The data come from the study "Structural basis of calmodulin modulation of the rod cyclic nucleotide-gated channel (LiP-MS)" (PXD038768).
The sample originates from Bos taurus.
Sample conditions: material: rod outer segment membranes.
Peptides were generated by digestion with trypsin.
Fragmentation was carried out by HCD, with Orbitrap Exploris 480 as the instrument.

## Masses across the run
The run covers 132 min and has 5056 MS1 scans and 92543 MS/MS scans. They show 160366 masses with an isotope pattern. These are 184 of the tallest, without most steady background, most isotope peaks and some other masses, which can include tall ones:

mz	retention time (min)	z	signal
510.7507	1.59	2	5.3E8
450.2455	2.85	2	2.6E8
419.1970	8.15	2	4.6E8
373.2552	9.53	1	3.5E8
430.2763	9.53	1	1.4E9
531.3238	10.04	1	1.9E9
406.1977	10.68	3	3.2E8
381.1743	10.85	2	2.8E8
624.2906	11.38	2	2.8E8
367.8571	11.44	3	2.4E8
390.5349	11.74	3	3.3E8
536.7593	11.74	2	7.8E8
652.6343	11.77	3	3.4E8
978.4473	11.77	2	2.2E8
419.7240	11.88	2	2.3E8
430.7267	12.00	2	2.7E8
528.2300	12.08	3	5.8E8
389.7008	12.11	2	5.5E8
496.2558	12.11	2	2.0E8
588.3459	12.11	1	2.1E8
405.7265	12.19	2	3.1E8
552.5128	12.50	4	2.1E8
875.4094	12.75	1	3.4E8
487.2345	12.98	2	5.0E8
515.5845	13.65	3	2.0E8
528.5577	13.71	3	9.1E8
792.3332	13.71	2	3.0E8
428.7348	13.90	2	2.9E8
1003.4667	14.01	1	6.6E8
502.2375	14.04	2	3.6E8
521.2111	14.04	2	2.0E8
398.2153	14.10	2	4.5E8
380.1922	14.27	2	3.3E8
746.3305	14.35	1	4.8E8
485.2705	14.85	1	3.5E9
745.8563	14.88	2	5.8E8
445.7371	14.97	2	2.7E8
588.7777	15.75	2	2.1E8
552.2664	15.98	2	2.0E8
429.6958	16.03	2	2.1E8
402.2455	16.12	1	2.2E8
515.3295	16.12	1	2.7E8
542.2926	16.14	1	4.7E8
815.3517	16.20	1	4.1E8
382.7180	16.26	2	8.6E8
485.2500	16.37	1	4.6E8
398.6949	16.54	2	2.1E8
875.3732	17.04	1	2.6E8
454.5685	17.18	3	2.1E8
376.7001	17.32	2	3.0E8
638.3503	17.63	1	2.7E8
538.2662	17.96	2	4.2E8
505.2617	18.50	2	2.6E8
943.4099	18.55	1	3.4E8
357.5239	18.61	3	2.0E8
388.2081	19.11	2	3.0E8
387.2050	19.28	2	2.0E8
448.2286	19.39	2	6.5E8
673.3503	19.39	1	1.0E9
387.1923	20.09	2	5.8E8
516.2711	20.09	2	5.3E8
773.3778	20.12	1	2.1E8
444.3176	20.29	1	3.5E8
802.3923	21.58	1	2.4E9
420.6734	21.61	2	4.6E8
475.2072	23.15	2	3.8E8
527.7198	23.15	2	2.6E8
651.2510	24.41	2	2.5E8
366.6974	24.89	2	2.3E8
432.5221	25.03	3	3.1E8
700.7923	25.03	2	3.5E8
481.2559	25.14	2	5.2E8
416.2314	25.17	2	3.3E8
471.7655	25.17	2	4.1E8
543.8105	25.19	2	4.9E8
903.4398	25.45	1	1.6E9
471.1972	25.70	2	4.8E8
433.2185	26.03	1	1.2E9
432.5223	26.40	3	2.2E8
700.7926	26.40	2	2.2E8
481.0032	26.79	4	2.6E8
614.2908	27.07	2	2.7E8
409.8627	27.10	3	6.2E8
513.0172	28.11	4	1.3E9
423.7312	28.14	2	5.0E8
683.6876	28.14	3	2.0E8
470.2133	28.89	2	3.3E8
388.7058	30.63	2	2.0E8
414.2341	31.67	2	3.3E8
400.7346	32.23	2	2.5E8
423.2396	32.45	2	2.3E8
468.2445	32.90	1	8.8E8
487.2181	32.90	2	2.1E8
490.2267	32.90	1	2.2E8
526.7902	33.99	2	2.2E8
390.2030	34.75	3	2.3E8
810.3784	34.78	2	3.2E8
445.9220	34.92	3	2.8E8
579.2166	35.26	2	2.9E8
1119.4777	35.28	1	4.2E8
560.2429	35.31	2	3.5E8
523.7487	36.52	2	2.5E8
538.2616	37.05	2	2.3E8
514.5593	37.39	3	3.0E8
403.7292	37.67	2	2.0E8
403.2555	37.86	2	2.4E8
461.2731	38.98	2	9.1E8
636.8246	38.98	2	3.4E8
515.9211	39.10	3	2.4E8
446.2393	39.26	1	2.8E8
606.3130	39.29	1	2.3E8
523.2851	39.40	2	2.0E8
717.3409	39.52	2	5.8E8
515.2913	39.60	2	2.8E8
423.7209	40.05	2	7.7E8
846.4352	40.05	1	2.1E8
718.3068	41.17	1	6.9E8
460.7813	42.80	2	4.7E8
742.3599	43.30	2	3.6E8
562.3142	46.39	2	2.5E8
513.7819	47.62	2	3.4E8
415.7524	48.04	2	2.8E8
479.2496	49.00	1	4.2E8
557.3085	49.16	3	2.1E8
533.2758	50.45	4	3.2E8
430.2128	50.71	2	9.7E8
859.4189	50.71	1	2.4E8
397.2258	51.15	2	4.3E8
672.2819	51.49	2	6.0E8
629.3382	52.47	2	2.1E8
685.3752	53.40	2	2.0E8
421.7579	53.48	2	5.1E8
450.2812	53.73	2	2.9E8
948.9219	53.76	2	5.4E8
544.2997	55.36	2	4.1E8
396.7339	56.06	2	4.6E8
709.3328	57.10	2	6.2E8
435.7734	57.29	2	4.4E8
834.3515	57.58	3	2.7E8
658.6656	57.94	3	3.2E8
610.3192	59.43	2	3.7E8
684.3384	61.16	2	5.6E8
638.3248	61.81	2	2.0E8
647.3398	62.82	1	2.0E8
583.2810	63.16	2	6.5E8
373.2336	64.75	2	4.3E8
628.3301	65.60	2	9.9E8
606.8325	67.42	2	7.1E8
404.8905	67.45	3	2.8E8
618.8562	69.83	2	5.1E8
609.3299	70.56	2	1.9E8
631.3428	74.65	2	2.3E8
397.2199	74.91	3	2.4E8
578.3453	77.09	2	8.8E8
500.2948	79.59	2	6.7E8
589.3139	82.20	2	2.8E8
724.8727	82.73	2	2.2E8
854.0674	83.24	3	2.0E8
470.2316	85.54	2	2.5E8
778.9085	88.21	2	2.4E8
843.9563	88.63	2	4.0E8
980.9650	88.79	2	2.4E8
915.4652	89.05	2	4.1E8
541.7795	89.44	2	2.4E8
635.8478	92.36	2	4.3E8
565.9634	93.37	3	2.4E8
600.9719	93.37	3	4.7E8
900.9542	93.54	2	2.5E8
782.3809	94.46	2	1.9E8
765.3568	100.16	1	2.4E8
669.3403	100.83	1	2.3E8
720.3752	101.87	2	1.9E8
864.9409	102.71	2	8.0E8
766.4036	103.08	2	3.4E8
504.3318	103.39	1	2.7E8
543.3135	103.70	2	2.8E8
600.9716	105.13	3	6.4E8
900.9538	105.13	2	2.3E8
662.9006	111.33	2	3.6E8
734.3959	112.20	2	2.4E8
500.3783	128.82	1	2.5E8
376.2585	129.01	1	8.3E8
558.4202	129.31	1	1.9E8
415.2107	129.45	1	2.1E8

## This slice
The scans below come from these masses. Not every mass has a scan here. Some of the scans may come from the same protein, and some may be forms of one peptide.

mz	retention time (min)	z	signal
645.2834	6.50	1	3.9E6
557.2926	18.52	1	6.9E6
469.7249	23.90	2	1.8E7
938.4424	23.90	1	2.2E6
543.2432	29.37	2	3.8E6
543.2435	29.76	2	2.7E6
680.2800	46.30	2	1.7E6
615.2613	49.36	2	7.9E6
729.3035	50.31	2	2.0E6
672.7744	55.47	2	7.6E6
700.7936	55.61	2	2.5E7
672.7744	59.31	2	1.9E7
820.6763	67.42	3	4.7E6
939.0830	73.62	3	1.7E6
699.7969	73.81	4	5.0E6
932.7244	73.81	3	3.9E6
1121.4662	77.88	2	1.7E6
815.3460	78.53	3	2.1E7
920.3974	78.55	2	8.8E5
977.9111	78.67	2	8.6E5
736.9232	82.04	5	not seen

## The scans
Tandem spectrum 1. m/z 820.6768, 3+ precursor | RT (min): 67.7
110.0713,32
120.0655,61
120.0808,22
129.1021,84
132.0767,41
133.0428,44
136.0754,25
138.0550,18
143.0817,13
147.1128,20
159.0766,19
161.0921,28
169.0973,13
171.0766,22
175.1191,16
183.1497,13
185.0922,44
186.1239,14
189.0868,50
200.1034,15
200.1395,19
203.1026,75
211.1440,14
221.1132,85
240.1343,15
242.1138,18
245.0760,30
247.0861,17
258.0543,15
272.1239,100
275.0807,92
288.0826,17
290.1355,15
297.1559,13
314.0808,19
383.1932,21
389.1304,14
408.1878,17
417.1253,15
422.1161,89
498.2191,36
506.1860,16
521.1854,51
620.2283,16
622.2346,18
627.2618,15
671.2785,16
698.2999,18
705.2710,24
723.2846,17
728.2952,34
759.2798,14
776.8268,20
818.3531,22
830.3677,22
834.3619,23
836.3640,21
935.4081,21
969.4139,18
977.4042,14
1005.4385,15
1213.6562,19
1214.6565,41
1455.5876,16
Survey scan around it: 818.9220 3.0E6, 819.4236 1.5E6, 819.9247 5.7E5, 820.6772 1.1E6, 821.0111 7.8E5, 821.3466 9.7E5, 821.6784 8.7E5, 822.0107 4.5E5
Leading candidate: NC[Carbamidomethyl]M[Oxidation]VTTLC[Carbamidomethyl]C[Carbamidomethyl]GKNPLGDDEASTT
Posterior probability: 99%
Other contenders: n/a
Source protein: Rhodopsin (RHO, P02699)
Peaks accounted for: 120.0655 is y1, 133.0428 is immonium C(cam), 203.1026 is y2-H2O, 221.1132 is y2, 247.0861 is a2, 258.0543 is b2-NH3, 275.0807 is b2, 288.0826 is int. GDD, 290.1355 is y3-H2O, 383.1932 is int. PLGD, 417.1253 is int. GDDE, 422.1161 is b3, 498.2191 is int. PLGDD, 506.1860 is int. C[Carbamidomethyl]C[Carbamidomethyl]GK, 521.1854 is b4, 622.2346 is b5, 627.2618 is int. PLGDDE, 671.2785 is b11 2+, 705.2710 is b6-H2O, 723.2846 is b6, 728.2952 is b12 2+, 776.8268 is b13 2+, 818.3531 is b7-H2O, 836.3640 is b7, 1005.4385 is y10, 1455.5876 is b12

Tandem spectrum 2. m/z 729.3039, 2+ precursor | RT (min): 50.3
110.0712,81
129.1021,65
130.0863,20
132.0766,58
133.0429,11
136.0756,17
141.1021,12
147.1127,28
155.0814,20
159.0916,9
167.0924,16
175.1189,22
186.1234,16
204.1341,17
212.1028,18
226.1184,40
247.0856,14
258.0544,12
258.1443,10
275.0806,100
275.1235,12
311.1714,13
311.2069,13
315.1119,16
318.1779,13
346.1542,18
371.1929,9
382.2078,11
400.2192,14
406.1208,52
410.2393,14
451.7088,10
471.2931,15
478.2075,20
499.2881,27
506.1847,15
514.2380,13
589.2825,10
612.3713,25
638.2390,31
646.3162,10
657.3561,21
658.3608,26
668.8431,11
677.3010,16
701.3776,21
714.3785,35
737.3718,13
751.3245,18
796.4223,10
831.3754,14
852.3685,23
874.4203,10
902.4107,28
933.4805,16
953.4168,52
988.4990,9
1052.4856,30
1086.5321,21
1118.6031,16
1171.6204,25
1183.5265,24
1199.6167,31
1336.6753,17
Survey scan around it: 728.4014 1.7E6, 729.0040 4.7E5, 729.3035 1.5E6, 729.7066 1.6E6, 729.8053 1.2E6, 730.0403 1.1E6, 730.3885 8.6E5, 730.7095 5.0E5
Leading candidate: NC[Carbamidomethyl]MVTTLC[Carbamidomethyl]C[Carbamidomethyl]GKN
Posterior probability: 99%
Other contenders: n/a
Source protein: Rhodopsin (RHO, P02699)
Peaks accounted for: 133.0429 is immonium C(cam), 247.0856 is a2, 258.0544 is b2-NH3, 275.0806 is b2, 318.1779 is y3, 346.1542 is int. C[Carbamidomethyl]GK, 406.1208 is b3, 478.2075 is y4, 506.1847 is int. C[Carbamidomethyl]C[Carbamidomethyl]GK, 638.2390 is y5, 751.3245 is y6, 852.3685 is y7, 953.4168 is y8, 1052.4856 is y9, 1183.5265 is y10

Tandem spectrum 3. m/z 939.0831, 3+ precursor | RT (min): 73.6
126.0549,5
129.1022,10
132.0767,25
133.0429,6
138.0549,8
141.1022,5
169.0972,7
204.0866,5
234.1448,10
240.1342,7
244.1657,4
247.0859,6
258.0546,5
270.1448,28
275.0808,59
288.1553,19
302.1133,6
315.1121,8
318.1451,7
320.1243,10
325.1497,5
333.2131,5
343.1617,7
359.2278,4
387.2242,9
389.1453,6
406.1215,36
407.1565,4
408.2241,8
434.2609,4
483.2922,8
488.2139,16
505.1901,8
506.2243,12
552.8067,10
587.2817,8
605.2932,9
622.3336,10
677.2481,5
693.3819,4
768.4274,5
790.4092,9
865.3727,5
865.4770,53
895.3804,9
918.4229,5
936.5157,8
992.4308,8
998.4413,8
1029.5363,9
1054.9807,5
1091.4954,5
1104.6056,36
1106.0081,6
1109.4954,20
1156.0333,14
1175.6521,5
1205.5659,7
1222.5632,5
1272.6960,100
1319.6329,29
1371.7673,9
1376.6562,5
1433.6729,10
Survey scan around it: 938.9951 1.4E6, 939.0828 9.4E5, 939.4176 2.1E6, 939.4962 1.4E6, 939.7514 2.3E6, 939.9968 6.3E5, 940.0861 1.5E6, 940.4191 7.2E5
Leading candidate: NC[Carbamidomethyl]MVTTLC[Carbamidomethyl]C[Carbamidomethyl]GK[Carbamidomethyl]NPLGDDEASTTVSK
Posterior probability: 75%
Other contenders: none of these (prob. 25%)
Source protein: Rhodopsin (RHO, P02699), if the peptide is right
Peaks accounted for: 129.1022 is y1-H2O, 133.0429 is immonium C(cam), 234.1448 is y2, 247.0859 is a2, 258.0546 is b2-NH3, 270.1448 is int. TVS-H2O, 275.0808 is b2, 288.1553 is int. TVS, 333.2131 is y3, 406.1215 is b3, 434.2609 is y4, 505.1901 is b4, 693.3819 is y7, 918.4229 is y17 2+, 998.4413 is y18 2+, 1054.9807 is y19 2+, 1109.4954 is y11, 1156.0333 is y21 2+, 1205.5659 is y22 2+, 1319.6329 is y13, 1433.6729 is y14

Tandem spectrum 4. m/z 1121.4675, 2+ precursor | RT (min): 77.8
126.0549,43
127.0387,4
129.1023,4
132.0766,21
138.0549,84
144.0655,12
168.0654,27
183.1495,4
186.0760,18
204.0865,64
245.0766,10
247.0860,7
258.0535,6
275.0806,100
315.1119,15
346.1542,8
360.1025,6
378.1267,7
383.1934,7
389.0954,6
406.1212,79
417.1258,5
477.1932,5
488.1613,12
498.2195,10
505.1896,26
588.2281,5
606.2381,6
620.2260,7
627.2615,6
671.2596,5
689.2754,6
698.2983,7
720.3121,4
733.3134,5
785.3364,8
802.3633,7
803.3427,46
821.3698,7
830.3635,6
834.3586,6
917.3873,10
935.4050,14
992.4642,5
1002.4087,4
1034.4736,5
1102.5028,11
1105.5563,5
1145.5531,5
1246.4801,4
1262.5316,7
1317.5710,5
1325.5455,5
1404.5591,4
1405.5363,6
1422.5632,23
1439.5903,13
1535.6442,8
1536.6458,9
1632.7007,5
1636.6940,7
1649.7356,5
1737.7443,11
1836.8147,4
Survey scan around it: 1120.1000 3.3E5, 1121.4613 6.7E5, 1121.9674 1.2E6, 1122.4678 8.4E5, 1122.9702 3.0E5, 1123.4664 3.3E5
Relative to scan 2, this peptide measures about 784.33 Da heavier. The peaks in common include scan 2's b2 and b3. Moved by the same mass: scan 2's y3 to 1102.5028 (y11 here), y4 to 1262.5316 (y12 here), y5 to 1422.5632 (y13 here), y6 to 1535.6442 (y14 here), y7 to 1636.6940 (y15 here).
Leading candidate: NC[Carbamidomethyl]MVTTLC[Carbamidomethyl]C[Carbamidomethyl]GKNPLGDDEAS
Posterior probability: 99%
Other contenders: n/a
Source protein: Rhodopsin (RHO, P02699)
Peaks accounted for: 245.0766 is int. DE, 247.0860 is a2, 258.0535 is b2-NH3, 275.0806 is b2, 346.1542 is int. C[Carbamidomethyl]GK, 360.1025 is int. DDE, 378.1267 is a3, 383.1934 is int. PLGD, 389.0954 is b3-NH3, 406.1212 is b3, 417.1258 is int. GDDE, 477.1932 is a4, 488.1613 is b4-NH3, 498.2195 is int. PLGDD, 505.1896 is b4, 588.2281 is b5-H2O, 606.2381 is b5, 627.2615 is int. PLGDDE, 689.2754 is b6-H2O, 785.3364 is y8-H2O, 802.3633 is b7-H2O, 803.3427 is y8, 917.3873 is y9, 1102.5028 is y11, 1262.5316 is y12, 1325.5455 is b11, 1404.5591 is y13-H2O, 1405.5363 is y13-NH3, 1422.5632 is y13, 1439.5903 is b12, 1535.6442 is y14, 1536.6458 is b13, 1632.7007 is b14-NH3, 1636.6940 is y15, 1649.7356 is b14, 1737.7443 is y16, 1836.8147 is y17

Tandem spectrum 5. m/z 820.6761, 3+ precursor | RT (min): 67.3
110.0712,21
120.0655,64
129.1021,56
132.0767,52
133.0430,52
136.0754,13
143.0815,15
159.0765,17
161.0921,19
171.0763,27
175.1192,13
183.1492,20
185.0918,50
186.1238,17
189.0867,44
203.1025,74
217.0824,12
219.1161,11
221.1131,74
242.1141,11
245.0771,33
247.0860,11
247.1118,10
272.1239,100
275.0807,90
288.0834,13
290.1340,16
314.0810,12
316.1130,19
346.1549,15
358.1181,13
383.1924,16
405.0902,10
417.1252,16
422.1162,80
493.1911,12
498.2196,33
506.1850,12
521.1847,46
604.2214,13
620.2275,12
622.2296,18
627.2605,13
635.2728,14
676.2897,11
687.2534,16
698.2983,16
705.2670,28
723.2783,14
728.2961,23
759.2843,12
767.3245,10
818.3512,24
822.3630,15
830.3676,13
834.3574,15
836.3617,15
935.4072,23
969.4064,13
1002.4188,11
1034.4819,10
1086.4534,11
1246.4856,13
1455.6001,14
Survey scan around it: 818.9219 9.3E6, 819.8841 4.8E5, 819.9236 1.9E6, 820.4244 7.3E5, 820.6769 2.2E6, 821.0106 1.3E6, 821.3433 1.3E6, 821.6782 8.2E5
Same precursor as scan 1 and at about the same time. Recurring here: scan 1's b3, b4, b5, b6, b7, b12 2+, y1 and y2.
Leading candidate: NC[Carbamidomethyl]M[Oxidation]VTTLC[Carbamidomethyl]C[Carbamidomethyl]GKNPLGDDEASTT
Posterior probability: 90%
Other contenders: n/a
Source protein: Rhodopsin (RHO, P02699)
Peaks accounted for: 120.0655 is y1, 133.0430 is immonium C(cam), 203.1025 is y2-H2O, 221.1131 is y2, 247.0860 is a2, 275.0807 is b2, 288.0834 is int. GDD, 290.1340 is y3-H2O, 316.1130 is int. DEA, 346.1549 is int. C[Carbamidomethyl]GK, 358.1181 is b3-CH4SO, 383.1924 is int. PLGD, 405.0902 is b3-NH3, 417.1252 is int. GDDE, 422.1162 is b3, 493.1911 is a4, 498.2196 is int. PLGDD, 506.1850 is int. C[Carbamidomethyl]C[Carbamidomethyl]GK, 521.1847 is b4, 604.2214 is b5-H2O, 622.2296 is b5, 627.2605 is int. PLGDDE, 705.2670 is b6-H2O, 723.2783 is b6, 728.2961 is b12 2+, 818.3512 is b7-H2O, 836.3617 is b7

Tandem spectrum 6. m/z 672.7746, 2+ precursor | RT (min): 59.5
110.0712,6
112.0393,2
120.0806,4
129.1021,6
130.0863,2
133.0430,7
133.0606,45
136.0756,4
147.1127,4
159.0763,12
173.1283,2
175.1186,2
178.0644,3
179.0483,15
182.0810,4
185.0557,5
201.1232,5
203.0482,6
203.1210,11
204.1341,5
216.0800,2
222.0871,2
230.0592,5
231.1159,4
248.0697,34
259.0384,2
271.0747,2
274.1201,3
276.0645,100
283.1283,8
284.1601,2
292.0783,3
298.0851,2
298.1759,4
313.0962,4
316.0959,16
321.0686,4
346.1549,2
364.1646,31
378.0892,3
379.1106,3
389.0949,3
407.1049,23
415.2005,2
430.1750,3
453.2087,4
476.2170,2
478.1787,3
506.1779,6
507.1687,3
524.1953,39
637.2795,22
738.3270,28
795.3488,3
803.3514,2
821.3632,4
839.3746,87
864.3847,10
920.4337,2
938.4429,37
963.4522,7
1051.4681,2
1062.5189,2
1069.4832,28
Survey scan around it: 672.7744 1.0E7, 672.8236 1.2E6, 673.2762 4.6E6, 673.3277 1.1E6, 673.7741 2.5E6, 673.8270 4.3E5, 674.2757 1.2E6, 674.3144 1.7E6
Leading candidate: N[Deamidated]C[Carbamidomethyl]MVTTLC[Carbamidomethyl]C[Carbamidomethyl]GK
Posterior probability: 99%
Other contenders: n/a
Source protein: Rhodopsin (RHO, P02699)
Peaks accounted for: 129.1021 is y1-H2O, 130.0863 is y1-NH3, 133.0430 is immonium C(cam), 147.1127 is y1, 173.1283 is int. VT-CO, 201.1232 is int. VT, 203.1210 is int. MV-CO, 204.1341 is y2, 231.1159 is int. MV, 248.0697 is a2, 259.0384 is b2-NH3, 274.1201 is int. LC[Carbamidomethyl], 276.0645 is b2, 292.0783 is int. C[Carbamidomethyl]M, 321.0686 is int. C[Carbamidomethyl]C[Carbamidomethyl], 346.1549 is y3-H2O, 364.1646 is y3, 378.0892 is int. C[Carbamidomethyl]C[Carbamidomethyl]G, 379.1106 is a3, 389.0949 is b3-H2O, 407.1049 is b3, 476.2170 is int. TTLC[Carbamidomethyl], 478.1787 is a4, 506.1779 is b4, 507.1687 is y4-NH3, 524.1953 is y4, 637.2795 is y5, 738.3270 is y6, 839.3746 is y7, 920.4337 is y8-H2O, 938.4429 is y8, 1051.4681 is y9-H2O, 1069.4832 is y9

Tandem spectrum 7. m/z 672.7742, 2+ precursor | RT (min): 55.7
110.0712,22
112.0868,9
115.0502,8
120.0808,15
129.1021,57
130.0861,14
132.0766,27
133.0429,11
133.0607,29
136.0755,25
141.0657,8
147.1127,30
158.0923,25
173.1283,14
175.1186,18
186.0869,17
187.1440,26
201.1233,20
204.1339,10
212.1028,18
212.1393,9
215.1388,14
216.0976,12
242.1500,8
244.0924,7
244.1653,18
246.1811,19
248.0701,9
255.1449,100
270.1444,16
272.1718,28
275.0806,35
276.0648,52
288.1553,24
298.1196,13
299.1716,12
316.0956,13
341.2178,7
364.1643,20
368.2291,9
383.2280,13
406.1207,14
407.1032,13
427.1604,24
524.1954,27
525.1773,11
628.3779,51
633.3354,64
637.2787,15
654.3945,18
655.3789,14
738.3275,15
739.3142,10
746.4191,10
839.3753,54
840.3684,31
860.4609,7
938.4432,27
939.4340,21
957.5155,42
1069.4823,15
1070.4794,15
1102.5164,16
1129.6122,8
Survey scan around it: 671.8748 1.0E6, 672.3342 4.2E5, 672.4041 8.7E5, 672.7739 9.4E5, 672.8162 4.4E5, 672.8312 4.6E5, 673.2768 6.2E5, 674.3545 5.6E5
The same precursor as scan 6, but 4 min earlier. Shared peaks include scan 6's y2, y3, y4, y5, y6, y7, y8 and y9.
Leading candidate: N[Deamidated]C[Carbamidomethyl]MVTTLC[Carbamidomethyl]C[Carbamidomethyl]GK
Posterior probability: 98%
Other contenders: n/a
Source protein: Rhodopsin (RHO, P02699)
Peaks accounted for: 129.1021 is y1-H2O, 130.0861 is y1-NH3, 133.0429 is immonium C(cam), 147.1127 is y1, 204.1339 is y2, 248.0701 is a2, 276.0648 is b2, 364.1643 is y3, 407.1032 is b3, 524.1954 is y4, 637.2787 is y5, 738.3275 is y6, 839.3753 is y7, 938.4432 is y8, 1069.4823 is y9, 1070.4794 is y9 iso1

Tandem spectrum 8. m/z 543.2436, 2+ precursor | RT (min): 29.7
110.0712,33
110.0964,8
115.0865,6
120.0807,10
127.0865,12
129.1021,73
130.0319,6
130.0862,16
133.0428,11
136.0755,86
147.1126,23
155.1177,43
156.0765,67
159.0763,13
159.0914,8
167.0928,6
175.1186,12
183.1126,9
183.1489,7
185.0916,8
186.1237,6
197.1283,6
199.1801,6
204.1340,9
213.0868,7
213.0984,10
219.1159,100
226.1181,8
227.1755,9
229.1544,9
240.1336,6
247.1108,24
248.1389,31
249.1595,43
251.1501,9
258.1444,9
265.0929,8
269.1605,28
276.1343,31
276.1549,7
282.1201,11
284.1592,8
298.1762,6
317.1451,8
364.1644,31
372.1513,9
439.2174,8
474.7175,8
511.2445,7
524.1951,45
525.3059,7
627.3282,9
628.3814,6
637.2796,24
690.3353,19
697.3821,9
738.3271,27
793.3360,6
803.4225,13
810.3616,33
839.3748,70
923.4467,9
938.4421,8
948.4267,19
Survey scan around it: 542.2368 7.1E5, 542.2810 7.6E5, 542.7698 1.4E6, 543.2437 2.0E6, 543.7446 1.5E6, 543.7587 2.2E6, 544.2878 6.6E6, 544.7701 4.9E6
Compared with scan 7, the neutral mass is about 259.06 Da lighter. Shared peaks include that scan's y1, y2, y3, y4, y5, y6, y7 and y8.
Leading candidate: M[Oxidation]VTTLC[Carbamidomethyl]C[Carbamidomethyl]GK
Posterior probability: 99%
Other contenders: n/a
Source protein: Rhodopsin (RHO, P02699)
Peaks accounted for: 129.1021 is y1-H2O, 130.0862 is y1-NH3, 133.0428 is immonium C(cam), 147.1126 is y1, 183.1126 is b2-CH4SO, 186.1237 is y2-H2O, 204.1340 is y2, 219.1159 is a2, 247.1108 is b2, 284.1592 is b3-CH4SO, 364.1644 is y3, 511.2445 is precursor-CH4SO 2+, 524.1951 is y4, 637.2796 is y5, 738.3271 is y6, 839.3748 is y7, 938.4421 is y8

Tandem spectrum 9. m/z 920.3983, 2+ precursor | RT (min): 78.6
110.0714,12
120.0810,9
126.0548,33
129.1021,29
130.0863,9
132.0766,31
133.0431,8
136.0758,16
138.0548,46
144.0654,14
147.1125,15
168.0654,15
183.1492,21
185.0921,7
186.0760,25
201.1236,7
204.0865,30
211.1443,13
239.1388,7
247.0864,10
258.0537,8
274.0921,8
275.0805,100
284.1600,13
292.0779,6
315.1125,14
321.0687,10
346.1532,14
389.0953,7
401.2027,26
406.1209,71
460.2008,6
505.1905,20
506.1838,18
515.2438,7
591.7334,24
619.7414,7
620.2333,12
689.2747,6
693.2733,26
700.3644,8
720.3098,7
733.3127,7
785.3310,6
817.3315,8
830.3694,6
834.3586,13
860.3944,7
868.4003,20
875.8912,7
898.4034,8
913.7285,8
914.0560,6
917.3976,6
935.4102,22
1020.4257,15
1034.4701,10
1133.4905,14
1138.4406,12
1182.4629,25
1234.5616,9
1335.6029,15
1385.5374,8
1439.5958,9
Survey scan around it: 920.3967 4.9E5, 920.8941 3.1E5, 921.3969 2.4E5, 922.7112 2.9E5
Compared with scan 2, the neutral mass is about 382.19 Da heavier. The peaks in common include that scan's b2 and b3. Shifted by that mass: that scan's y3 to 700.3644 (y7 here), y4 to 860.3944 (y8 here), y5 to 1020.4257 (y9 here), y7 to 1234.5616 (y11 here), y8 to 1335.6029 (y12 here).
Leading candidate: NC[Carbamidomethyl]MVTTLC[Carbamidomethyl]C[Carbamidomethyl]GKNPLGD
Posterior probability: 99%
Other contenders: n/a
Source protein: Rhodopsin (RHO, P02699)
Peaks accounted for: 133.0431 is immonium C(cam), 247.0864 is a2, 258.0537 is b2-NH3, 275.0805 is b2, 346.1532 is int. C[Carbamidomethyl]GK, 389.0953 is b3-NH3, 401.2027 is y4, 406.1209 is b3, 460.2008 is int. C[Carbamidomethyl]GKN, 505.1905 is b4, 506.1838 is int. C[Carbamidomethyl]C[Carbamidomethyl]GK, 515.2438 is y5, 689.2747 is b6-H2O, 700.3644 is y7, 720.3098 is b12 2+, 860.3944 is y8, 1020.4257 is y9, 1234.5616 is y11, 1335.6029 is y12, 1439.5958 is b12

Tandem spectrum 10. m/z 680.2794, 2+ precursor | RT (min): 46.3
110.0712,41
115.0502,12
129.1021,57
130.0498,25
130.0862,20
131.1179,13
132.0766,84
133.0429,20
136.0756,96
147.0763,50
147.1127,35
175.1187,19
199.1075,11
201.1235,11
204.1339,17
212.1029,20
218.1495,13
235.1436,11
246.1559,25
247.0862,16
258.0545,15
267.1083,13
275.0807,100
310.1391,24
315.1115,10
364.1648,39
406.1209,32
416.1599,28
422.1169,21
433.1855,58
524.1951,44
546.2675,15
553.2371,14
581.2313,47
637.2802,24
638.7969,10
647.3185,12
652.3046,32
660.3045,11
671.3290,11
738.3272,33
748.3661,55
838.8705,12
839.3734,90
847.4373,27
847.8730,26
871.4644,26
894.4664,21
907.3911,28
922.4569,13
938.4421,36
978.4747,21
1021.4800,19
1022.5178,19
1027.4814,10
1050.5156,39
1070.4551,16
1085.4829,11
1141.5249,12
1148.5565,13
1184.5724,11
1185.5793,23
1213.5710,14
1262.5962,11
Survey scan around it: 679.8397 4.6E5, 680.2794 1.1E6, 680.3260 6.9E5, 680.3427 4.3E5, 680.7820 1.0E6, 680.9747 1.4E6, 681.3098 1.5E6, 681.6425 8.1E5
Relative to scan 8, this peptide measures about 274.07 Da heavier. The peaks in common include that scan's y1, y2, y3, y4, y5, y6, y7 and y8.
Leading candidate: NC[Carbamidomethyl]M[Oxidation]VTTLC[Carbamidomethyl]C[Carbamidomethyl]GK
Posterior probability: 99%
Other contenders: n/a
Source protein: Rhodopsin (RHO, P02699)
Peaks accounted for: 129.1021 is y1-H2O, 130.0862 is y1-NH3, 133.0429 is immonium C(cam), 147.1127 is y1, 204.1339 is y2, 247.0862 is a2, 258.0545 is b2-NH3, 275.0807 is b2, 364.1648 is y3, 422.1169 is b3, 524.1951 is y4, 637.2802 is y5, 738.3272 is y6, 839.3734 is y7, 938.4421 is y8, 1021.4800 is y9-CH4SO, 1085.4829 is y9

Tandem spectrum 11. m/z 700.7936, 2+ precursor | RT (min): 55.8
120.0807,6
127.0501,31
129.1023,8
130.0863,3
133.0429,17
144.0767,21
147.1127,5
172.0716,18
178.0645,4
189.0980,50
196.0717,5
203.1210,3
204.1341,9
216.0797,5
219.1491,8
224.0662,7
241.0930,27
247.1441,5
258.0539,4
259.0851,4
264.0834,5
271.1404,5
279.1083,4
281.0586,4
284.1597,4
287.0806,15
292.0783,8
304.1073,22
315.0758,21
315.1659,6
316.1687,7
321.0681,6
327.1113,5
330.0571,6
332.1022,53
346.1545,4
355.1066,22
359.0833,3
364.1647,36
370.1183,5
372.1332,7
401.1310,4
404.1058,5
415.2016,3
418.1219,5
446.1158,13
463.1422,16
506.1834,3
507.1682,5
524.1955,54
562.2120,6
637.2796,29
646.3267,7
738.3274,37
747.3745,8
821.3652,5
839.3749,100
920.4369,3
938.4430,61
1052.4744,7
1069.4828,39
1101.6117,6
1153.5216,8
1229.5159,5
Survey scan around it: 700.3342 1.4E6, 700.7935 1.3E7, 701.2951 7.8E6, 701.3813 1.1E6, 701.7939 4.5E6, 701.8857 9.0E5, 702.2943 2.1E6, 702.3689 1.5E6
Compared with scan 10, this peptide measures about 41.03 Da heavier. Recurring here: scan 10's y1, y2, y3, y4, y5, y6, y7 and y8. Moved by the same mass: scan 10's b3 to 463.1422.
Leading candidate: [Carbamidomethyl]-NC[Carbamidomethyl]MVTTLC[Carbamidomethyl]C[Carbamidomethyl]GK
Posterior probability: 85%
Other contenders: none of these (prob. 15%)
Source protein: Rhodopsin (RHO, P02699)
Peaks accounted for: 129.1023 is y1-H2O, 130.0863 is y1-NH3, 133.0429 is immonium C(cam), 144.0767 is a1, 147.1127 is y1, 172.0716 is b1, 204.1341 is y2, 264.0834 is int. C[Carbamidomethyl]M-CO, 292.0783 is int. C[Carbamidomethyl]M, 304.1073 is a2, 315.0758 is b2-NH3, 321.0681 is int. C[Carbamidomethyl]C[Carbamidomethyl], 332.1022 is b2, 346.1545 is y3-H2O, 364.1647 is y3, 446.1158 is b3-NH3, 463.1422 is b3, 506.1834 is y4-H2O, 507.1682 is y4-NH3, 524.1955 is y4, 562.2120 is b4, 637.2796 is y5, 738.3274 is y6, 821.3652 is y7-H2O, 839.3749 is y7, 920.4369 is y8-H2O, 938.4430 is y8, 1069.4828 is y9, 1229.5159 is y10

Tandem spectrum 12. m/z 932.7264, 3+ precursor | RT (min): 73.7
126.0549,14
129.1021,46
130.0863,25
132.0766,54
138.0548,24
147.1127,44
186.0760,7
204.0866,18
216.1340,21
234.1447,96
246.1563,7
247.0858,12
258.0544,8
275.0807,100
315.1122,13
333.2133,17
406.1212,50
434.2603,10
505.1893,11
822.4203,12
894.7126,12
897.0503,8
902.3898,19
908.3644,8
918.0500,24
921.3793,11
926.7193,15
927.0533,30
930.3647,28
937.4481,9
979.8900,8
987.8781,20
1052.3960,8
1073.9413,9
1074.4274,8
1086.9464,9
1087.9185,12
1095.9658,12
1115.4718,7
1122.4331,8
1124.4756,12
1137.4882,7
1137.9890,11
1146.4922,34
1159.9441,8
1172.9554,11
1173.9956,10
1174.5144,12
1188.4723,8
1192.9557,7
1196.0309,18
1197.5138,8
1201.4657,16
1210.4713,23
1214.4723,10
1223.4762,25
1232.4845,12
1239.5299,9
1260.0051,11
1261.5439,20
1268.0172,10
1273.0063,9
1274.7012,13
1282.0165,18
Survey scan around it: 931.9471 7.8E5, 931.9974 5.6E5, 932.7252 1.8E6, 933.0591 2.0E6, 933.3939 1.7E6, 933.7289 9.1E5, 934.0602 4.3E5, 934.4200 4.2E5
Relative to scan 4, the neutral mass is about 554.24 Da heavier. Shared peaks include scan 4's b2, b3 and b4.
Leading candidate: NC[Carbamidomethyl]MVTTLC[Carbamidomethyl]C[Carbamidomethyl]GKNPLGDDEASTTVSK, carrying a calcium ion in place of two protons (+37.947 Da) at an undetermined site
Posterior probability: 90%
Other contenders: n/a
Source protein: Rhodopsin (RHO, P02699)
Peaks accounted for: 129.1021 is y1-H2O, 130.0863 is y1-NH3, 147.1127 is y1, 216.1340 is y2-H2O, 234.1447 is y2, 247.0858 is a2, 258.0544 is b2-NH3, 275.0807 is b2, 333.2133 is y3, 406.1212 is b3, 434.2603 is y4, 505.1893 is b4, 822.4203 is y8, 894.7126 is y24 3+, 926.7193 is precursor-H2O 3+, 927.0533 is precursor-NH3 3+, 930.3647 is b16 2+, 937.4481 is y9, 979.8900 is y18-H2O 2+, 987.8781 is b17 2+, 1052.3960 is b18 2+, 1087.9185 is b19 2+, 1095.9658 is y20 2+, 1137.4882 is y21-H2O 2+, 1137.9890 is y21-NH3 2+, 1146.4922 is y21 2+, 1172.9554 is b21-H2O 2+, 1196.0309 is y22 2+, 1223.4762 is b22-H2O 2+, 1232.4845 is b22 2+, 1261.5439 is y23 2+, 1273.0063 is b23-H2O 2+, 1282.0165 is b23 2+

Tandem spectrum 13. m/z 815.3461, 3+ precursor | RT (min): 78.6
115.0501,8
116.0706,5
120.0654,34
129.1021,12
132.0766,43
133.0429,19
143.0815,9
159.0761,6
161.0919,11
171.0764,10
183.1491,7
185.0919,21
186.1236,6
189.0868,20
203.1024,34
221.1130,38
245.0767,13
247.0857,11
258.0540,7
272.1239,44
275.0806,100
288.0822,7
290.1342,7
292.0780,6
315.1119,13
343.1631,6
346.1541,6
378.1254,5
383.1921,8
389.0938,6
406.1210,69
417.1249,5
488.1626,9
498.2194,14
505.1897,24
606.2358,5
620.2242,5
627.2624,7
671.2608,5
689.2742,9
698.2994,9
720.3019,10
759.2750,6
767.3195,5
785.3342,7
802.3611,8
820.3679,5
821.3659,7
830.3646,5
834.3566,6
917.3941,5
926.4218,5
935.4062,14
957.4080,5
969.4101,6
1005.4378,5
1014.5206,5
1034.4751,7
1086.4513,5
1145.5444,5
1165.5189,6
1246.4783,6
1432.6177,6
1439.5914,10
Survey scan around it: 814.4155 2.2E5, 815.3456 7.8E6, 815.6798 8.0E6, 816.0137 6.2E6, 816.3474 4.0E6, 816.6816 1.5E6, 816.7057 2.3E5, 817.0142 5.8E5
Against scan 5, this peptide measures about 15.99 Da lighter. Recurring here: scan 5's b2, y1 and y2. Moved by the same mass, divided by the ion's charge: scan 5's b3 to 406.1210, b4 to 505.1897, b5 to 606.2358, b7 to 820.3679, b12 2+ to 720.3019.
Leading candidate: NC[Carbamidomethyl]MVTTLC[Carbamidomethyl]C[Carbamidomethyl]GKNPLGDDEASTT
Posterior probability: 90%
Other contenders: n/a
Source protein: Rhodopsin (RHO, P02699)
Peaks accounted for: 120.0654 is y1, 133.0429 is immonium C(cam), 159.0761 is int. AS, 161.0919 is int. ST-CO, 171.0764 is int. ST-H2O, 186.1236 is int. GK, 189.0868 is int. ST, 203.1024 is y2-H2O, 221.1130 is y2, 245.0767 is int. DE, 247.0857 is a2, 258.0540 is b2-NH3, 275.0806 is b2, 288.0822 is int. GDD, 290.1342 is y3-H2O, 292.0780 is int. C[Carbamidomethyl]M, 346.1541 is int. C[Carbamidomethyl]GK, 378.1254 is a3, 383.1921 is int. PLGD, 389.0938 is b3-NH3, 406.1210 is b3, 417.1249 is int. GDDE, 488.1626 is b4-NH3, 498.2194 is int. PLGDD, 505.1897 is b4, 606.2358 is b5, 627.2624 is int. PLGDDE, 689.2742 is b6-H2O, 720.3019 is b12 2+, 802.3611 is b7-H2O, 820.3679 is b7, 1005.4378 is y10, 1439.5914 is b12

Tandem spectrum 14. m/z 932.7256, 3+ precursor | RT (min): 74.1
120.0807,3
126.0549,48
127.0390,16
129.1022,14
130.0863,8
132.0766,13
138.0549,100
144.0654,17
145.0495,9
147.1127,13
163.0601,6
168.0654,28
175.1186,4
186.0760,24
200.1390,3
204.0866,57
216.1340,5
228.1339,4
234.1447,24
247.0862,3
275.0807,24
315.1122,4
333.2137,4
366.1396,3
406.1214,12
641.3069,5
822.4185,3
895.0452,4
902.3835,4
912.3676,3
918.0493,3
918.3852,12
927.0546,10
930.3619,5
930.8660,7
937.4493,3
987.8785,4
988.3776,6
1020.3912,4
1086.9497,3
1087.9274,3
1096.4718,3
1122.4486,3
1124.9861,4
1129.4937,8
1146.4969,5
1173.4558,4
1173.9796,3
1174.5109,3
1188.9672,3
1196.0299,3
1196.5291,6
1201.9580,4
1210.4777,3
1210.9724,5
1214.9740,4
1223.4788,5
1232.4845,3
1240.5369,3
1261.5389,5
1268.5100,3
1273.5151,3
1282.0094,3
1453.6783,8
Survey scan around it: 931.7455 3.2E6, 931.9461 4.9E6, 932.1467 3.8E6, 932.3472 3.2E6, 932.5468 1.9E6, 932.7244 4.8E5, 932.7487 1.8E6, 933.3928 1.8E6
Leading candidate: NC[Carbamidomethyl]MVTTLC[Carbamidomethyl]C[Carbamidomethyl]GKNPLGDDEASTTVSK plus a calcium ion in place of two protons (+37.947 Da), site not determined
Posterior probability: 40%
Other contenders: none of these (prob. 60%)
Source protein: Rhodopsin (RHO, P02699), if the peptide is right
Peaks accounted for: 129.1022 is y1-H2O, 130.0863 is y1-NH3, 147.1127 is y1, 216.1340 is y2-H2O, 234.1447 is y2, 247.0862 is a2, 275.0807 is b2, 333.2137 is y3, 406.1214 is b3, 822.4185 is y8, 927.0546 is precursor-NH3 3+, 930.3619 is b16 2+, 930.8660 is b16 2+ iso1, 937.4493 is y9, 987.8785 is b17 2+, 988.3776 is b17 2+ iso1, 1087.9274 is b19 2+, 1146.4969 is y21 2+, 1173.4558 is b21-NH3 2+, 1196.0299 is y22 2+, 1196.5291 is y22 2+ iso1, 1223.4788 is b22-H2O 2+, 1232.4845 is b22 2+, 1261.5389 is y23 2+, 1273.5151 is b23-NH3 2+, 1282.0094 is b23 2+

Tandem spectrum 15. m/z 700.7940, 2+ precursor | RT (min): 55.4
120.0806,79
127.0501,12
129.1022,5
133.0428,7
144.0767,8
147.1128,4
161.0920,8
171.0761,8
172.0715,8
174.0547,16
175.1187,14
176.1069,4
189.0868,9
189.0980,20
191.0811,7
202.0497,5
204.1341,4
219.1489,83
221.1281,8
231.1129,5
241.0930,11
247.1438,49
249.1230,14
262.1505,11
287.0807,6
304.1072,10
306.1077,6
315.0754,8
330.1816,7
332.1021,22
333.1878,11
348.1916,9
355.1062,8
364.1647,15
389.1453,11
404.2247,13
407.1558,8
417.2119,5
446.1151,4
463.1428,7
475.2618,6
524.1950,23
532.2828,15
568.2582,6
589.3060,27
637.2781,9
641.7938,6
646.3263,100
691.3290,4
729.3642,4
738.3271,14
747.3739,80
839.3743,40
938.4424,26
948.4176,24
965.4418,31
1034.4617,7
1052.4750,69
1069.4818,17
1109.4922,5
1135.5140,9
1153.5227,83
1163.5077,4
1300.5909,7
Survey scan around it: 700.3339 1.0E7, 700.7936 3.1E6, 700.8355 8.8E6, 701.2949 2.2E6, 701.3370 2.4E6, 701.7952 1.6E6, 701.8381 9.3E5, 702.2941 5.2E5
The same precursor as scan 11 and at about the same time. Shared peaks include scan 11's y2, y3, y4, y5, y6, y7, y8 and y9.
Leading candidate: [Carbamidomethyl]-NC[Carbamidomethyl]MVTTLC[Carbamidomethyl]C[Carbamidomethyl]GK
Posterior probability: 75%
Other contenders: none of these (prob. 25%)
Source protein: Rhodopsin (RHO, P02699), if the peptide is right
Peaks accounted for: 129.1022 is y1-H2O, 133.0428 is immonium C(cam), 144.0767 is a1, 147.1128 is y1, 172.0715 is b1, 204.1341 is y2, 304.1072 is a2, 315.0754 is b2-NH3, 332.1021 is b2, 364.1647 is y3, 446.1151 is b3-NH3, 463.1428 is b3, 524.1950 is y4, 637.2781 is y5, 738.3271 is y6, 839.3743 is y7, 938.4424 is y8, 1069.4818 is y9

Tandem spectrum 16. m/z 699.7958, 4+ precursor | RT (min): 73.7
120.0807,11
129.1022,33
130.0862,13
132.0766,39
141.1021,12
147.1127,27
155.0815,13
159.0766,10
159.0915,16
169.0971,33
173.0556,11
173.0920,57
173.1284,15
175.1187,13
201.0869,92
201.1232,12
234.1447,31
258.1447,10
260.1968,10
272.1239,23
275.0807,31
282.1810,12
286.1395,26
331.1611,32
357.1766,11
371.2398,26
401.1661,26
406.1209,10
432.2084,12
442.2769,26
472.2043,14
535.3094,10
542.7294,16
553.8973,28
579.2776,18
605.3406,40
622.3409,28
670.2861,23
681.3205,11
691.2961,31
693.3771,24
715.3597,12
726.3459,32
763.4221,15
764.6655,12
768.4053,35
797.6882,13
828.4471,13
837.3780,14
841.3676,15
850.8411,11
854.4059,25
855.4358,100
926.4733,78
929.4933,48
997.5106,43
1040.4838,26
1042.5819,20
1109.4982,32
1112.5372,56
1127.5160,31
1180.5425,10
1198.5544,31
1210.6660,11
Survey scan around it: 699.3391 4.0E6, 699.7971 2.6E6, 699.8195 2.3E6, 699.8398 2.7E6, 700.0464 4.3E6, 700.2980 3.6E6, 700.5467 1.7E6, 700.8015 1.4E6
Leading candidate: NC[Carbamidomethyl]MVTTLC[Carbamidomethyl]C[Carbamidomethyl]GKNPLGDDEASTTVSK with a calcium ion in place of two protons (+37.947 Da); the site is not settled
Posterior probability: 40%
Other contenders: none of these (prob. 60%)
Source protein: Rhodopsin (RHO, P02699), if the peptide is right
Peaks accounted for: 129.1022 is y1-H2O, 130.0862 is y1-NH3, 147.1127 is y1, 234.1447 is y2, 275.0807 is b2, 406.1209 is b3, 535.3094 is y5, 622.3409 is y6, 670.2861 is y13-H2O 2+, 693.3771 is y7, 764.6655 is y21 3+, 797.6882 is y22 3+, 841.3676 is y23 3+

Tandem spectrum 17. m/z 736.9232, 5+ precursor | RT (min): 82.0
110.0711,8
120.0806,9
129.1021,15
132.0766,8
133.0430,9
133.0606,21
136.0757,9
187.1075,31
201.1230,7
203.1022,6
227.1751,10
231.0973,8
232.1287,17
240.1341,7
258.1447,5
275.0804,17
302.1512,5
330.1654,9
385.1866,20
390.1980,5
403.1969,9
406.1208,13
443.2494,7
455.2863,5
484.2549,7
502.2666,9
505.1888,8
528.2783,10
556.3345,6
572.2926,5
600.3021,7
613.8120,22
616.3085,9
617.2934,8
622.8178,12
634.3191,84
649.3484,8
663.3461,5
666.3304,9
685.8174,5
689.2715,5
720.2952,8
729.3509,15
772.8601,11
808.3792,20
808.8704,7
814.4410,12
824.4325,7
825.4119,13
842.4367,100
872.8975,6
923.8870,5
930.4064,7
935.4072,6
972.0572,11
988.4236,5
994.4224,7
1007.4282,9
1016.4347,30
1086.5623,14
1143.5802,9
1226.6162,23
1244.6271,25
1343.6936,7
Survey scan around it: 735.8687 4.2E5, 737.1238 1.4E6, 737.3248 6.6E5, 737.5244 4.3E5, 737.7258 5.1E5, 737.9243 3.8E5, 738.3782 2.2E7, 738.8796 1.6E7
Leading candidate: NC[Carbamidomethyl]MVTTLC[Carbamidomethyl]C[Carbamidomethyl]GKNPLGDDEASTTVSKTETSQVAPA + a calcium ion in place of two protons (+37.947 Da) (site open)
Posterior probability: 40%
Other contenders: none of these (prob. 60%)
Source protein: Rhodopsin (RHO, P02699), if the peptide is right
Peaks accounted for: 133.0430 is immonium C(cam), 187.1075 is y2, 240.1341 is y3-H2O, 258.1447 is y3, 275.0804 is b2, 406.1208 is b3, 505.1888 is b4, 689.2715 is b6-H2O, 720.2952 is b12 2+, 772.8601 is y15 2+, 808.3792 is y16 2+, 872.8975 is y17 2+, 930.4064 is y18 2+, 1007.4282 is y20-H2O 2+, 1016.4347 is y20 2+

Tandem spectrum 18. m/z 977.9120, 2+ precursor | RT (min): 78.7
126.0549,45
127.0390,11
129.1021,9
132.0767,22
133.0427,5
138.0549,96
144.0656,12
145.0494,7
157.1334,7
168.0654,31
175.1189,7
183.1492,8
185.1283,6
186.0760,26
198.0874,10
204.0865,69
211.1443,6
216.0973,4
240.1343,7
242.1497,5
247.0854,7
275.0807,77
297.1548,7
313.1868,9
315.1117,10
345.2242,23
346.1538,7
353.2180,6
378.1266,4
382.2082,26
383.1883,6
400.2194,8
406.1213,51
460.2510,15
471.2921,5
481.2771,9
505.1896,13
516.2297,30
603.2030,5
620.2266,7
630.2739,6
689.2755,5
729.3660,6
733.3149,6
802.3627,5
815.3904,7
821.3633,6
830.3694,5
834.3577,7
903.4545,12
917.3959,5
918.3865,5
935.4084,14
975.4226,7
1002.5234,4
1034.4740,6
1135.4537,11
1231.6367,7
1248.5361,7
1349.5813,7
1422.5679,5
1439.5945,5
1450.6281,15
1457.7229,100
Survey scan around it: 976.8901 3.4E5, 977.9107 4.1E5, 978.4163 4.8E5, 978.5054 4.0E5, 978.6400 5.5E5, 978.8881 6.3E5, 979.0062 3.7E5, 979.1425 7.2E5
Compared with scan 9, this peptide measures about 115.03 Da heavier. Shared peaks include scan 9's b2, b3, b4 and b12. Shifted by that mass: that scan's y4 to 516.2297 (y5 here), y5 to 630.2739 (y6 here), y7 to 815.3904 (y8 here), y8 to 975.4226 (y9 here), y9 to 1135.4537 (y10 here).
Leading candidate: NC[Carbamidomethyl]MVTTLC[Carbamidomethyl]C[Carbamidomethyl]GKNPLGDD
Posterior probability: 99%
Other contenders: n/a
Source protein: Rhodopsin (RHO, P02699)
Peaks accounted for: 133.0427 is immonium C(cam), 247.0854 is a2, 275.0807 is b2, 346.1538 is int. C[Carbamidomethyl]GK, 378.1266 is a3, 382.2082 is int. NPLG, 406.1213 is b3, 505.1896 is b4, 516.2297 is y5, 630.2739 is y6, 689.2755 is b6-H2O, 802.3627 is b7-H2O, 815.3904 is y8, 975.4226 is y9, 1135.4537 is y10, 1248.5361 is y11, 1349.5813 is y12, 1422.5679 is b12-NH3, 1439.5945 is b12, 1450.6281 is y13

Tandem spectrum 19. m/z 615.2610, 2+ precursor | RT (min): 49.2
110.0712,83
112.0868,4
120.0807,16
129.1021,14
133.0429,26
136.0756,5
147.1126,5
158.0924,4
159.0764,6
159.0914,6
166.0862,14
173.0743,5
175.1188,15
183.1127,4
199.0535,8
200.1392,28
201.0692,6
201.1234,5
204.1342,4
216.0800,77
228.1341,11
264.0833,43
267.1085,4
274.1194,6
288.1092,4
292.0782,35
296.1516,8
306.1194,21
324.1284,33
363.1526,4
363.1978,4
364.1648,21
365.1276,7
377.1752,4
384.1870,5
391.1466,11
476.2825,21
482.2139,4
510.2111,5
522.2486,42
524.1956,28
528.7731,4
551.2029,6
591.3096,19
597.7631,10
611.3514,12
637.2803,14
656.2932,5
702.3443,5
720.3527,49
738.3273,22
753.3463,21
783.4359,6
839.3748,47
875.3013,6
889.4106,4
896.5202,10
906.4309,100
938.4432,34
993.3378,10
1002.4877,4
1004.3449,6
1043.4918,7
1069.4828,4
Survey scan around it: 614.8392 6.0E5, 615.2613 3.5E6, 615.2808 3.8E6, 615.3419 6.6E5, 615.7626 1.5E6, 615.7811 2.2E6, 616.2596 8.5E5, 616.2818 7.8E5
Compared with scan 11, this peptide measures about 171.07 Da lighter. Recurring here: scan 11's y2, y3, y4, y5, y6, y7, y8 and y9. Shifted by that mass: scan 11's b3 to 292.0782 (b2 here), b4 to 391.1466 (b3 here).
Leading candidate: C[Carbamidomethyl]MVTTLC[Carbamidomethyl]C[Carbamidomethyl]GK
Posterior probability: 99%
Other contenders: n/a
Source protein: Rhodopsin (RHO, P02699)
Peaks accounted for: 129.1021 is y1-H2O, 133.0429 is a1, 147.1126 is y1, 204.1342 is y2, 264.0833 is a2, 292.0782 is b2, 363.1526 is a3, 364.1648 is y3, 391.1466 is b3, 524.1956 is y4, 637.2803 is y5, 738.3273 is y6, 839.3748 is y7, 938.4432 is y8, 1069.4828 is y9

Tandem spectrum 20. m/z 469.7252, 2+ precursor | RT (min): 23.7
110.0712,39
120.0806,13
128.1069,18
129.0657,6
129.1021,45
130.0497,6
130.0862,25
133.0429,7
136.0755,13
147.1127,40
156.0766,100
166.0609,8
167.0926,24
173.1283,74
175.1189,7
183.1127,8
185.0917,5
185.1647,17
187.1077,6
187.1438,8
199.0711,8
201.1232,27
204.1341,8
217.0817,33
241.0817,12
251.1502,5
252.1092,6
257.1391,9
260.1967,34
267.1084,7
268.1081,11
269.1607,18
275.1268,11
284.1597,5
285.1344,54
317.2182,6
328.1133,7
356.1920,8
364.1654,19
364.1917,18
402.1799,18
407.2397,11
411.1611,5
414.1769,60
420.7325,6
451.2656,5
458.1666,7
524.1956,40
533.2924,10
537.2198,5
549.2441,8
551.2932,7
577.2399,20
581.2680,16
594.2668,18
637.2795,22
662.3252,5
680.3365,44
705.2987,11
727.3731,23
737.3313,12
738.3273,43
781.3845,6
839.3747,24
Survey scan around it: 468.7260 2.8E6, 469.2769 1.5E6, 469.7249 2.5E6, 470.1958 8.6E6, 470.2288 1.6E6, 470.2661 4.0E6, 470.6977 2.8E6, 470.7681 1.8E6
Relative to scan 19, the neutral mass is about 291.07 Da lighter. Shared peaks include that scan's y1, y2, y3, y4, y5, y6 and y7.
Leading candidate: VTTLC[Carbamidomethyl]C[Carbamidomethyl]GK
Posterior probability: 99%
Other contenders: n/a
Source protein: Rhodopsin (RHO, P02699)
Peaks accounted for: 129.1021 is y1-H2O, 130.0862 is y1-NH3, 133.0429 is immonium C(cam), 147.1127 is y1, 173.1283 is a2, 183.1127 is b2-H2O, 187.1077 is y2-NH3, 201.1232 is b2, 204.1341 is y2, 284.1597 is b3-H2O, 364.1654 is y3, 524.1956 is y4, 637.2795 is y5, 738.3273 is y6, 839.3747 is y7

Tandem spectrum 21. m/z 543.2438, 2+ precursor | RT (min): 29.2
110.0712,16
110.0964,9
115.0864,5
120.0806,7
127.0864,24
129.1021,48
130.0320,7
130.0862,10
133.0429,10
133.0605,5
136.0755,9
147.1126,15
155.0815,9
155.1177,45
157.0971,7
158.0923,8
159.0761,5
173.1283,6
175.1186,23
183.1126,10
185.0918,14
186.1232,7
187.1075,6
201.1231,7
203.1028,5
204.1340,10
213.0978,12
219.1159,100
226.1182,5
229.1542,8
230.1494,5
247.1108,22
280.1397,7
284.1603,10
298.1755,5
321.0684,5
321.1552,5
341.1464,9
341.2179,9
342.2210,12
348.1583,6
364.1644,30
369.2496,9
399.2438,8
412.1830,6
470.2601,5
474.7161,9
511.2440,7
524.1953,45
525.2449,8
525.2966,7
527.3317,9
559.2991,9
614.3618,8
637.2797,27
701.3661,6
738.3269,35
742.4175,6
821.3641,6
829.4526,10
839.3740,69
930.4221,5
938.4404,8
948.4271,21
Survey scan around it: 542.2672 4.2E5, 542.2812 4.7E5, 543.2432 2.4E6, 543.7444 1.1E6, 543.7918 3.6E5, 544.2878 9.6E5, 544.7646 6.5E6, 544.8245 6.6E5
The same precursor as scan 8 and at about the same time. Recurring here: scan 8's y1, y2, y3, y4, y5, y6, y7 and y8.
Leading candidate: M[Oxidation]VTTLC[Carbamidomethyl]C[Carbamidomethyl]GK
Posterior probability: 99%
Other contenders: n/a
Source protein: Rhodopsin (RHO, P02699)
Peaks accounted for: 129.1021 is y1-H2O, 130.0862 is y1-NH3, 133.0429 is immonium C(cam), 147.1126 is y1, 173.1283 is int. VT-CO, 183.1126 is b2-CH4SO, 185.0918 is int. TT-H2O, 186.1232 is y2-H2O, 187.1075 is y2-NH3, 201.1231 is int. VT, 203.1028 is int. TT, 204.1340 is y2, 219.1159 is a2, 247.1108 is b2, 284.1603 is b3-CH4SO, 321.0684 is int. C[Carbamidomethyl]C[Carbamidomethyl], 348.1583 is b3, 364.1644 is y3, 511.2440 is precursor-CH4SO 2+, 524.1953 is y4, 637.2797 is y5, 738.3269 is y6, 821.3641 is y7-H2O, 839.3740 is y7, 938.4404 is y8

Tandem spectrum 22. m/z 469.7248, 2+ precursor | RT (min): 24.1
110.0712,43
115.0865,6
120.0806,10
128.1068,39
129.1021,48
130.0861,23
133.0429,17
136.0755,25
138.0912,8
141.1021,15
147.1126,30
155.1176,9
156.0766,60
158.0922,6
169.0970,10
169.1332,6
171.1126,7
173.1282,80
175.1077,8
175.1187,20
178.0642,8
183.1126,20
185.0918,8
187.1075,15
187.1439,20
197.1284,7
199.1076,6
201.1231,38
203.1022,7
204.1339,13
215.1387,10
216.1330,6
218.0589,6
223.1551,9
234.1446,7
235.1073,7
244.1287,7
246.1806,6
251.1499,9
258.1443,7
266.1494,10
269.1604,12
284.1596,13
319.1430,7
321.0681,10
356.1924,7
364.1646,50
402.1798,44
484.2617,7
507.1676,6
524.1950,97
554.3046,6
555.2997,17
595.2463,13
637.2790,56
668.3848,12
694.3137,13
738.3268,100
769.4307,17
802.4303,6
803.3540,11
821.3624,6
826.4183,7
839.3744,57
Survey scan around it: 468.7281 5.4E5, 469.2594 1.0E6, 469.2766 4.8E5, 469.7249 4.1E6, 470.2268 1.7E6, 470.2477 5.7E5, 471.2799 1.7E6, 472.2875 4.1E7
Same precursor as scan 20 and at about the same time. Recurring here: that scan's b2, y1, y2, y3, y4, y5, y6 and y7.
Leading candidate: VTTLC[Carbamidomethyl]C[Carbamidomethyl]GK
Posterior probability: 99%
Other contenders: n/a
Source protein: Rhodopsin (RHO, P02699)
Peaks accounted for: 129.1021 is y1-H2O, 130.0861 is y1-NH3, 133.0429 is immonium C(cam), 147.1126 is y1, 173.1282 is a2, 175.1077 is int. TT-CO, 183.1126 is b2-H2O, 185.0918 is int. TT-H2O, 187.1075 is y2-NH3, 187.1439 is int. TL-CO, 197.1284 is int. TL-H2O, 201.1231 is b2, 203.1022 is int. TT, 204.1339 is y2, 215.1387 is int. TL, 218.0589 is int. C[Carbamidomethyl]G, 284.1596 is b3-H2O, 319.1430 is y5 2+, 321.0681 is int. C[Carbamidomethyl]C[Carbamidomethyl], 364.1646 is y3, 507.1676 is y4-NH3, 524.1950 is y4, 637.2790 is y5, 738.3268 is y6, 821.3624 is y7-H2O, 839.3744 is y7

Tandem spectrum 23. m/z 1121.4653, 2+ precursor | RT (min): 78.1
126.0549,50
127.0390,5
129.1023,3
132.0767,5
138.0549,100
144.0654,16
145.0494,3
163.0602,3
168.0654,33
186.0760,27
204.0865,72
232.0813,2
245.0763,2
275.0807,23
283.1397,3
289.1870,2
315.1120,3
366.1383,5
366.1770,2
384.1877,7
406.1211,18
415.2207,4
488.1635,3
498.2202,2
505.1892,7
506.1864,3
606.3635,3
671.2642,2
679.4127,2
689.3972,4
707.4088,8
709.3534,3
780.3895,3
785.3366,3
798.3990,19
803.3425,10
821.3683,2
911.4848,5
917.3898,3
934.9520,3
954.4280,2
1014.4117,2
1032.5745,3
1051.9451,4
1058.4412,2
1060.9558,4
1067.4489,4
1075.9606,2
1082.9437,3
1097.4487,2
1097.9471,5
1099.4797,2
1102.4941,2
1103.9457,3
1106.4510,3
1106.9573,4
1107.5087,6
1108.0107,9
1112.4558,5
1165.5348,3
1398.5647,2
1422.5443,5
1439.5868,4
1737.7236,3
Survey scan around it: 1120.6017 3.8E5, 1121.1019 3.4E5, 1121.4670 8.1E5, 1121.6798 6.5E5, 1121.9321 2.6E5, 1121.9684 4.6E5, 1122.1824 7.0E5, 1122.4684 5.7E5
Same precursor as scan 4 and at about the same time. Shared peaks include that scan's b3, b4, b12, y8, y9, y11, y13 and y16.
Leading candidate: NC[Carbamidomethyl]MVTTLC[Carbamidomethyl]C[Carbamidomethyl]GKNPLGDDEAS
Posterior probability: 90%
Other contenders: n/a
Source protein: Rhodopsin (RHO, P02699)
Peaks accounted for: 275.0807 is b2, 406.1211 is b3, 488.1635 is b4-NH3, 505.1892 is b4, 785.3366 is y8-H2O, 803.3425 is y8, 917.3898 is y9, 1102.4941 is y11, 1112.4558 is precursor-H2O 2+, 1422.5443 is y13, 1439.5868 is b12, 1737.7236 is y16

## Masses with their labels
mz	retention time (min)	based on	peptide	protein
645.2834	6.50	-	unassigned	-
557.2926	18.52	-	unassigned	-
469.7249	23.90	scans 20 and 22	VTTLC[Carbamidomethyl]C[Carbamidomethyl]GK	RHO
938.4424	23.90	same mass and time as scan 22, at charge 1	VTTLC[Carbamidomethyl]C[Carbamidomethyl]GK	RHO
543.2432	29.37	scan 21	M[Oxidation]VTTLC[Carbamidomethyl]C[Carbamidomethyl]GK	RHO
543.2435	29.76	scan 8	M[Oxidation]VTTLC[Carbamidomethyl]C[Carbamidomethyl]GK	RHO
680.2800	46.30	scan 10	NC[Carbamidomethyl]M[Oxidation]VTTLC[Carbamidomethyl]C[Carbamidomethyl]GK	RHO
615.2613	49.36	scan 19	C[Carbamidomethyl]MVTTLC[Carbamidomethyl]C[Carbamidomethyl]GK	RHO
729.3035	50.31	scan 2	NC[Carbamidomethyl]MVTTLC[Carbamidomethyl]C[Carbamidomethyl]GKN	RHO
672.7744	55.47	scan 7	N[Deamidated]C[Carbamidomethyl]MVTTLC[Carbamidomethyl]C[Carbamidomethyl]GK	RHO
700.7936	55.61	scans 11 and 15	[Carbamidomethyl]-NC[Carbamidomethyl]MVTTLC[Carbamidomethyl]C[Carbamidomethyl]GK	RHO
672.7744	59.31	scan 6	N[Deamidated]C[Carbamidomethyl]MVTTLC[Carbamidomethyl]C[Carbamidomethyl]GK	RHO
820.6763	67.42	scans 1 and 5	NC[Carbamidomethyl]M[Oxidation]VTTLC[Carbamidomethyl]C[Carbamidomethyl]GKNPLGDDEASTT	RHO
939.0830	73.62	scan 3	NC[Carbamidomethyl]MVTTLC[Carbamidomethyl]C[Carbamidomethyl]GK[Carbamidomethyl]NPLGDDEASTTVSK (uncertain)	RHO, if the peptide is right
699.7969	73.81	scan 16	NC[Carbamidomethyl]MVTTLC[Carbamidomethyl]C[Carbamidomethyl]GKNPLGDDEASTTVSK and a calcium ion in place of two protons (+37.947 Da), position not fixed by the fragments (only a guess)	RHO, if the peptide is right
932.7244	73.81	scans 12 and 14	NC[Carbamidomethyl]MVTTLC[Carbamidomethyl]C[Carbamidomethyl]GKNPLGDDEASTTVSK plus a calcium ion in place of two protons (+37.947 Da), site not determined	RHO
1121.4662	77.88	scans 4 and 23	NC[Carbamidomethyl]MVTTLC[Carbamidomethyl]C[Carbamidomethyl]GKNPLGDDEAS	RHO
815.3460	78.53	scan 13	NC[Carbamidomethyl]MVTTLC[Carbamidomethyl]C[Carbamidomethyl]GKNPLGDDEASTT	RHO
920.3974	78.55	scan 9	NC[Carbamidomethyl]MVTTLC[Carbamidomethyl]C[Carbamidomethyl]GKNPLGD	RHO
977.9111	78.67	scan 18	NC[Carbamidomethyl]MVTTLC[Carbamidomethyl]C[Carbamidomethyl]GKNPLGDD	RHO
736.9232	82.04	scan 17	NC[Carbamidomethyl]MVTTLC[Carbamidomethyl]C[Carbamidomethyl]GKNPLGDDEASTTVSKTETSQVAPA, carrying a calcium ion in place of two protons (+37.947 Da) at an undetermined site (only a guess)	RHO, if the peptide is right

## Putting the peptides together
- Scans 1, 2, 4, 5, 6, 7, 8, 9, 10, 11, 12, 13, 18, 19, 20, 21, 22 and 23: 10 peptides of Rhodopsin (RHO, P02699). These scans cover residues 315-339 of its 348 residues. Scans 3, 14, 15, 16 and 17 may belong here too.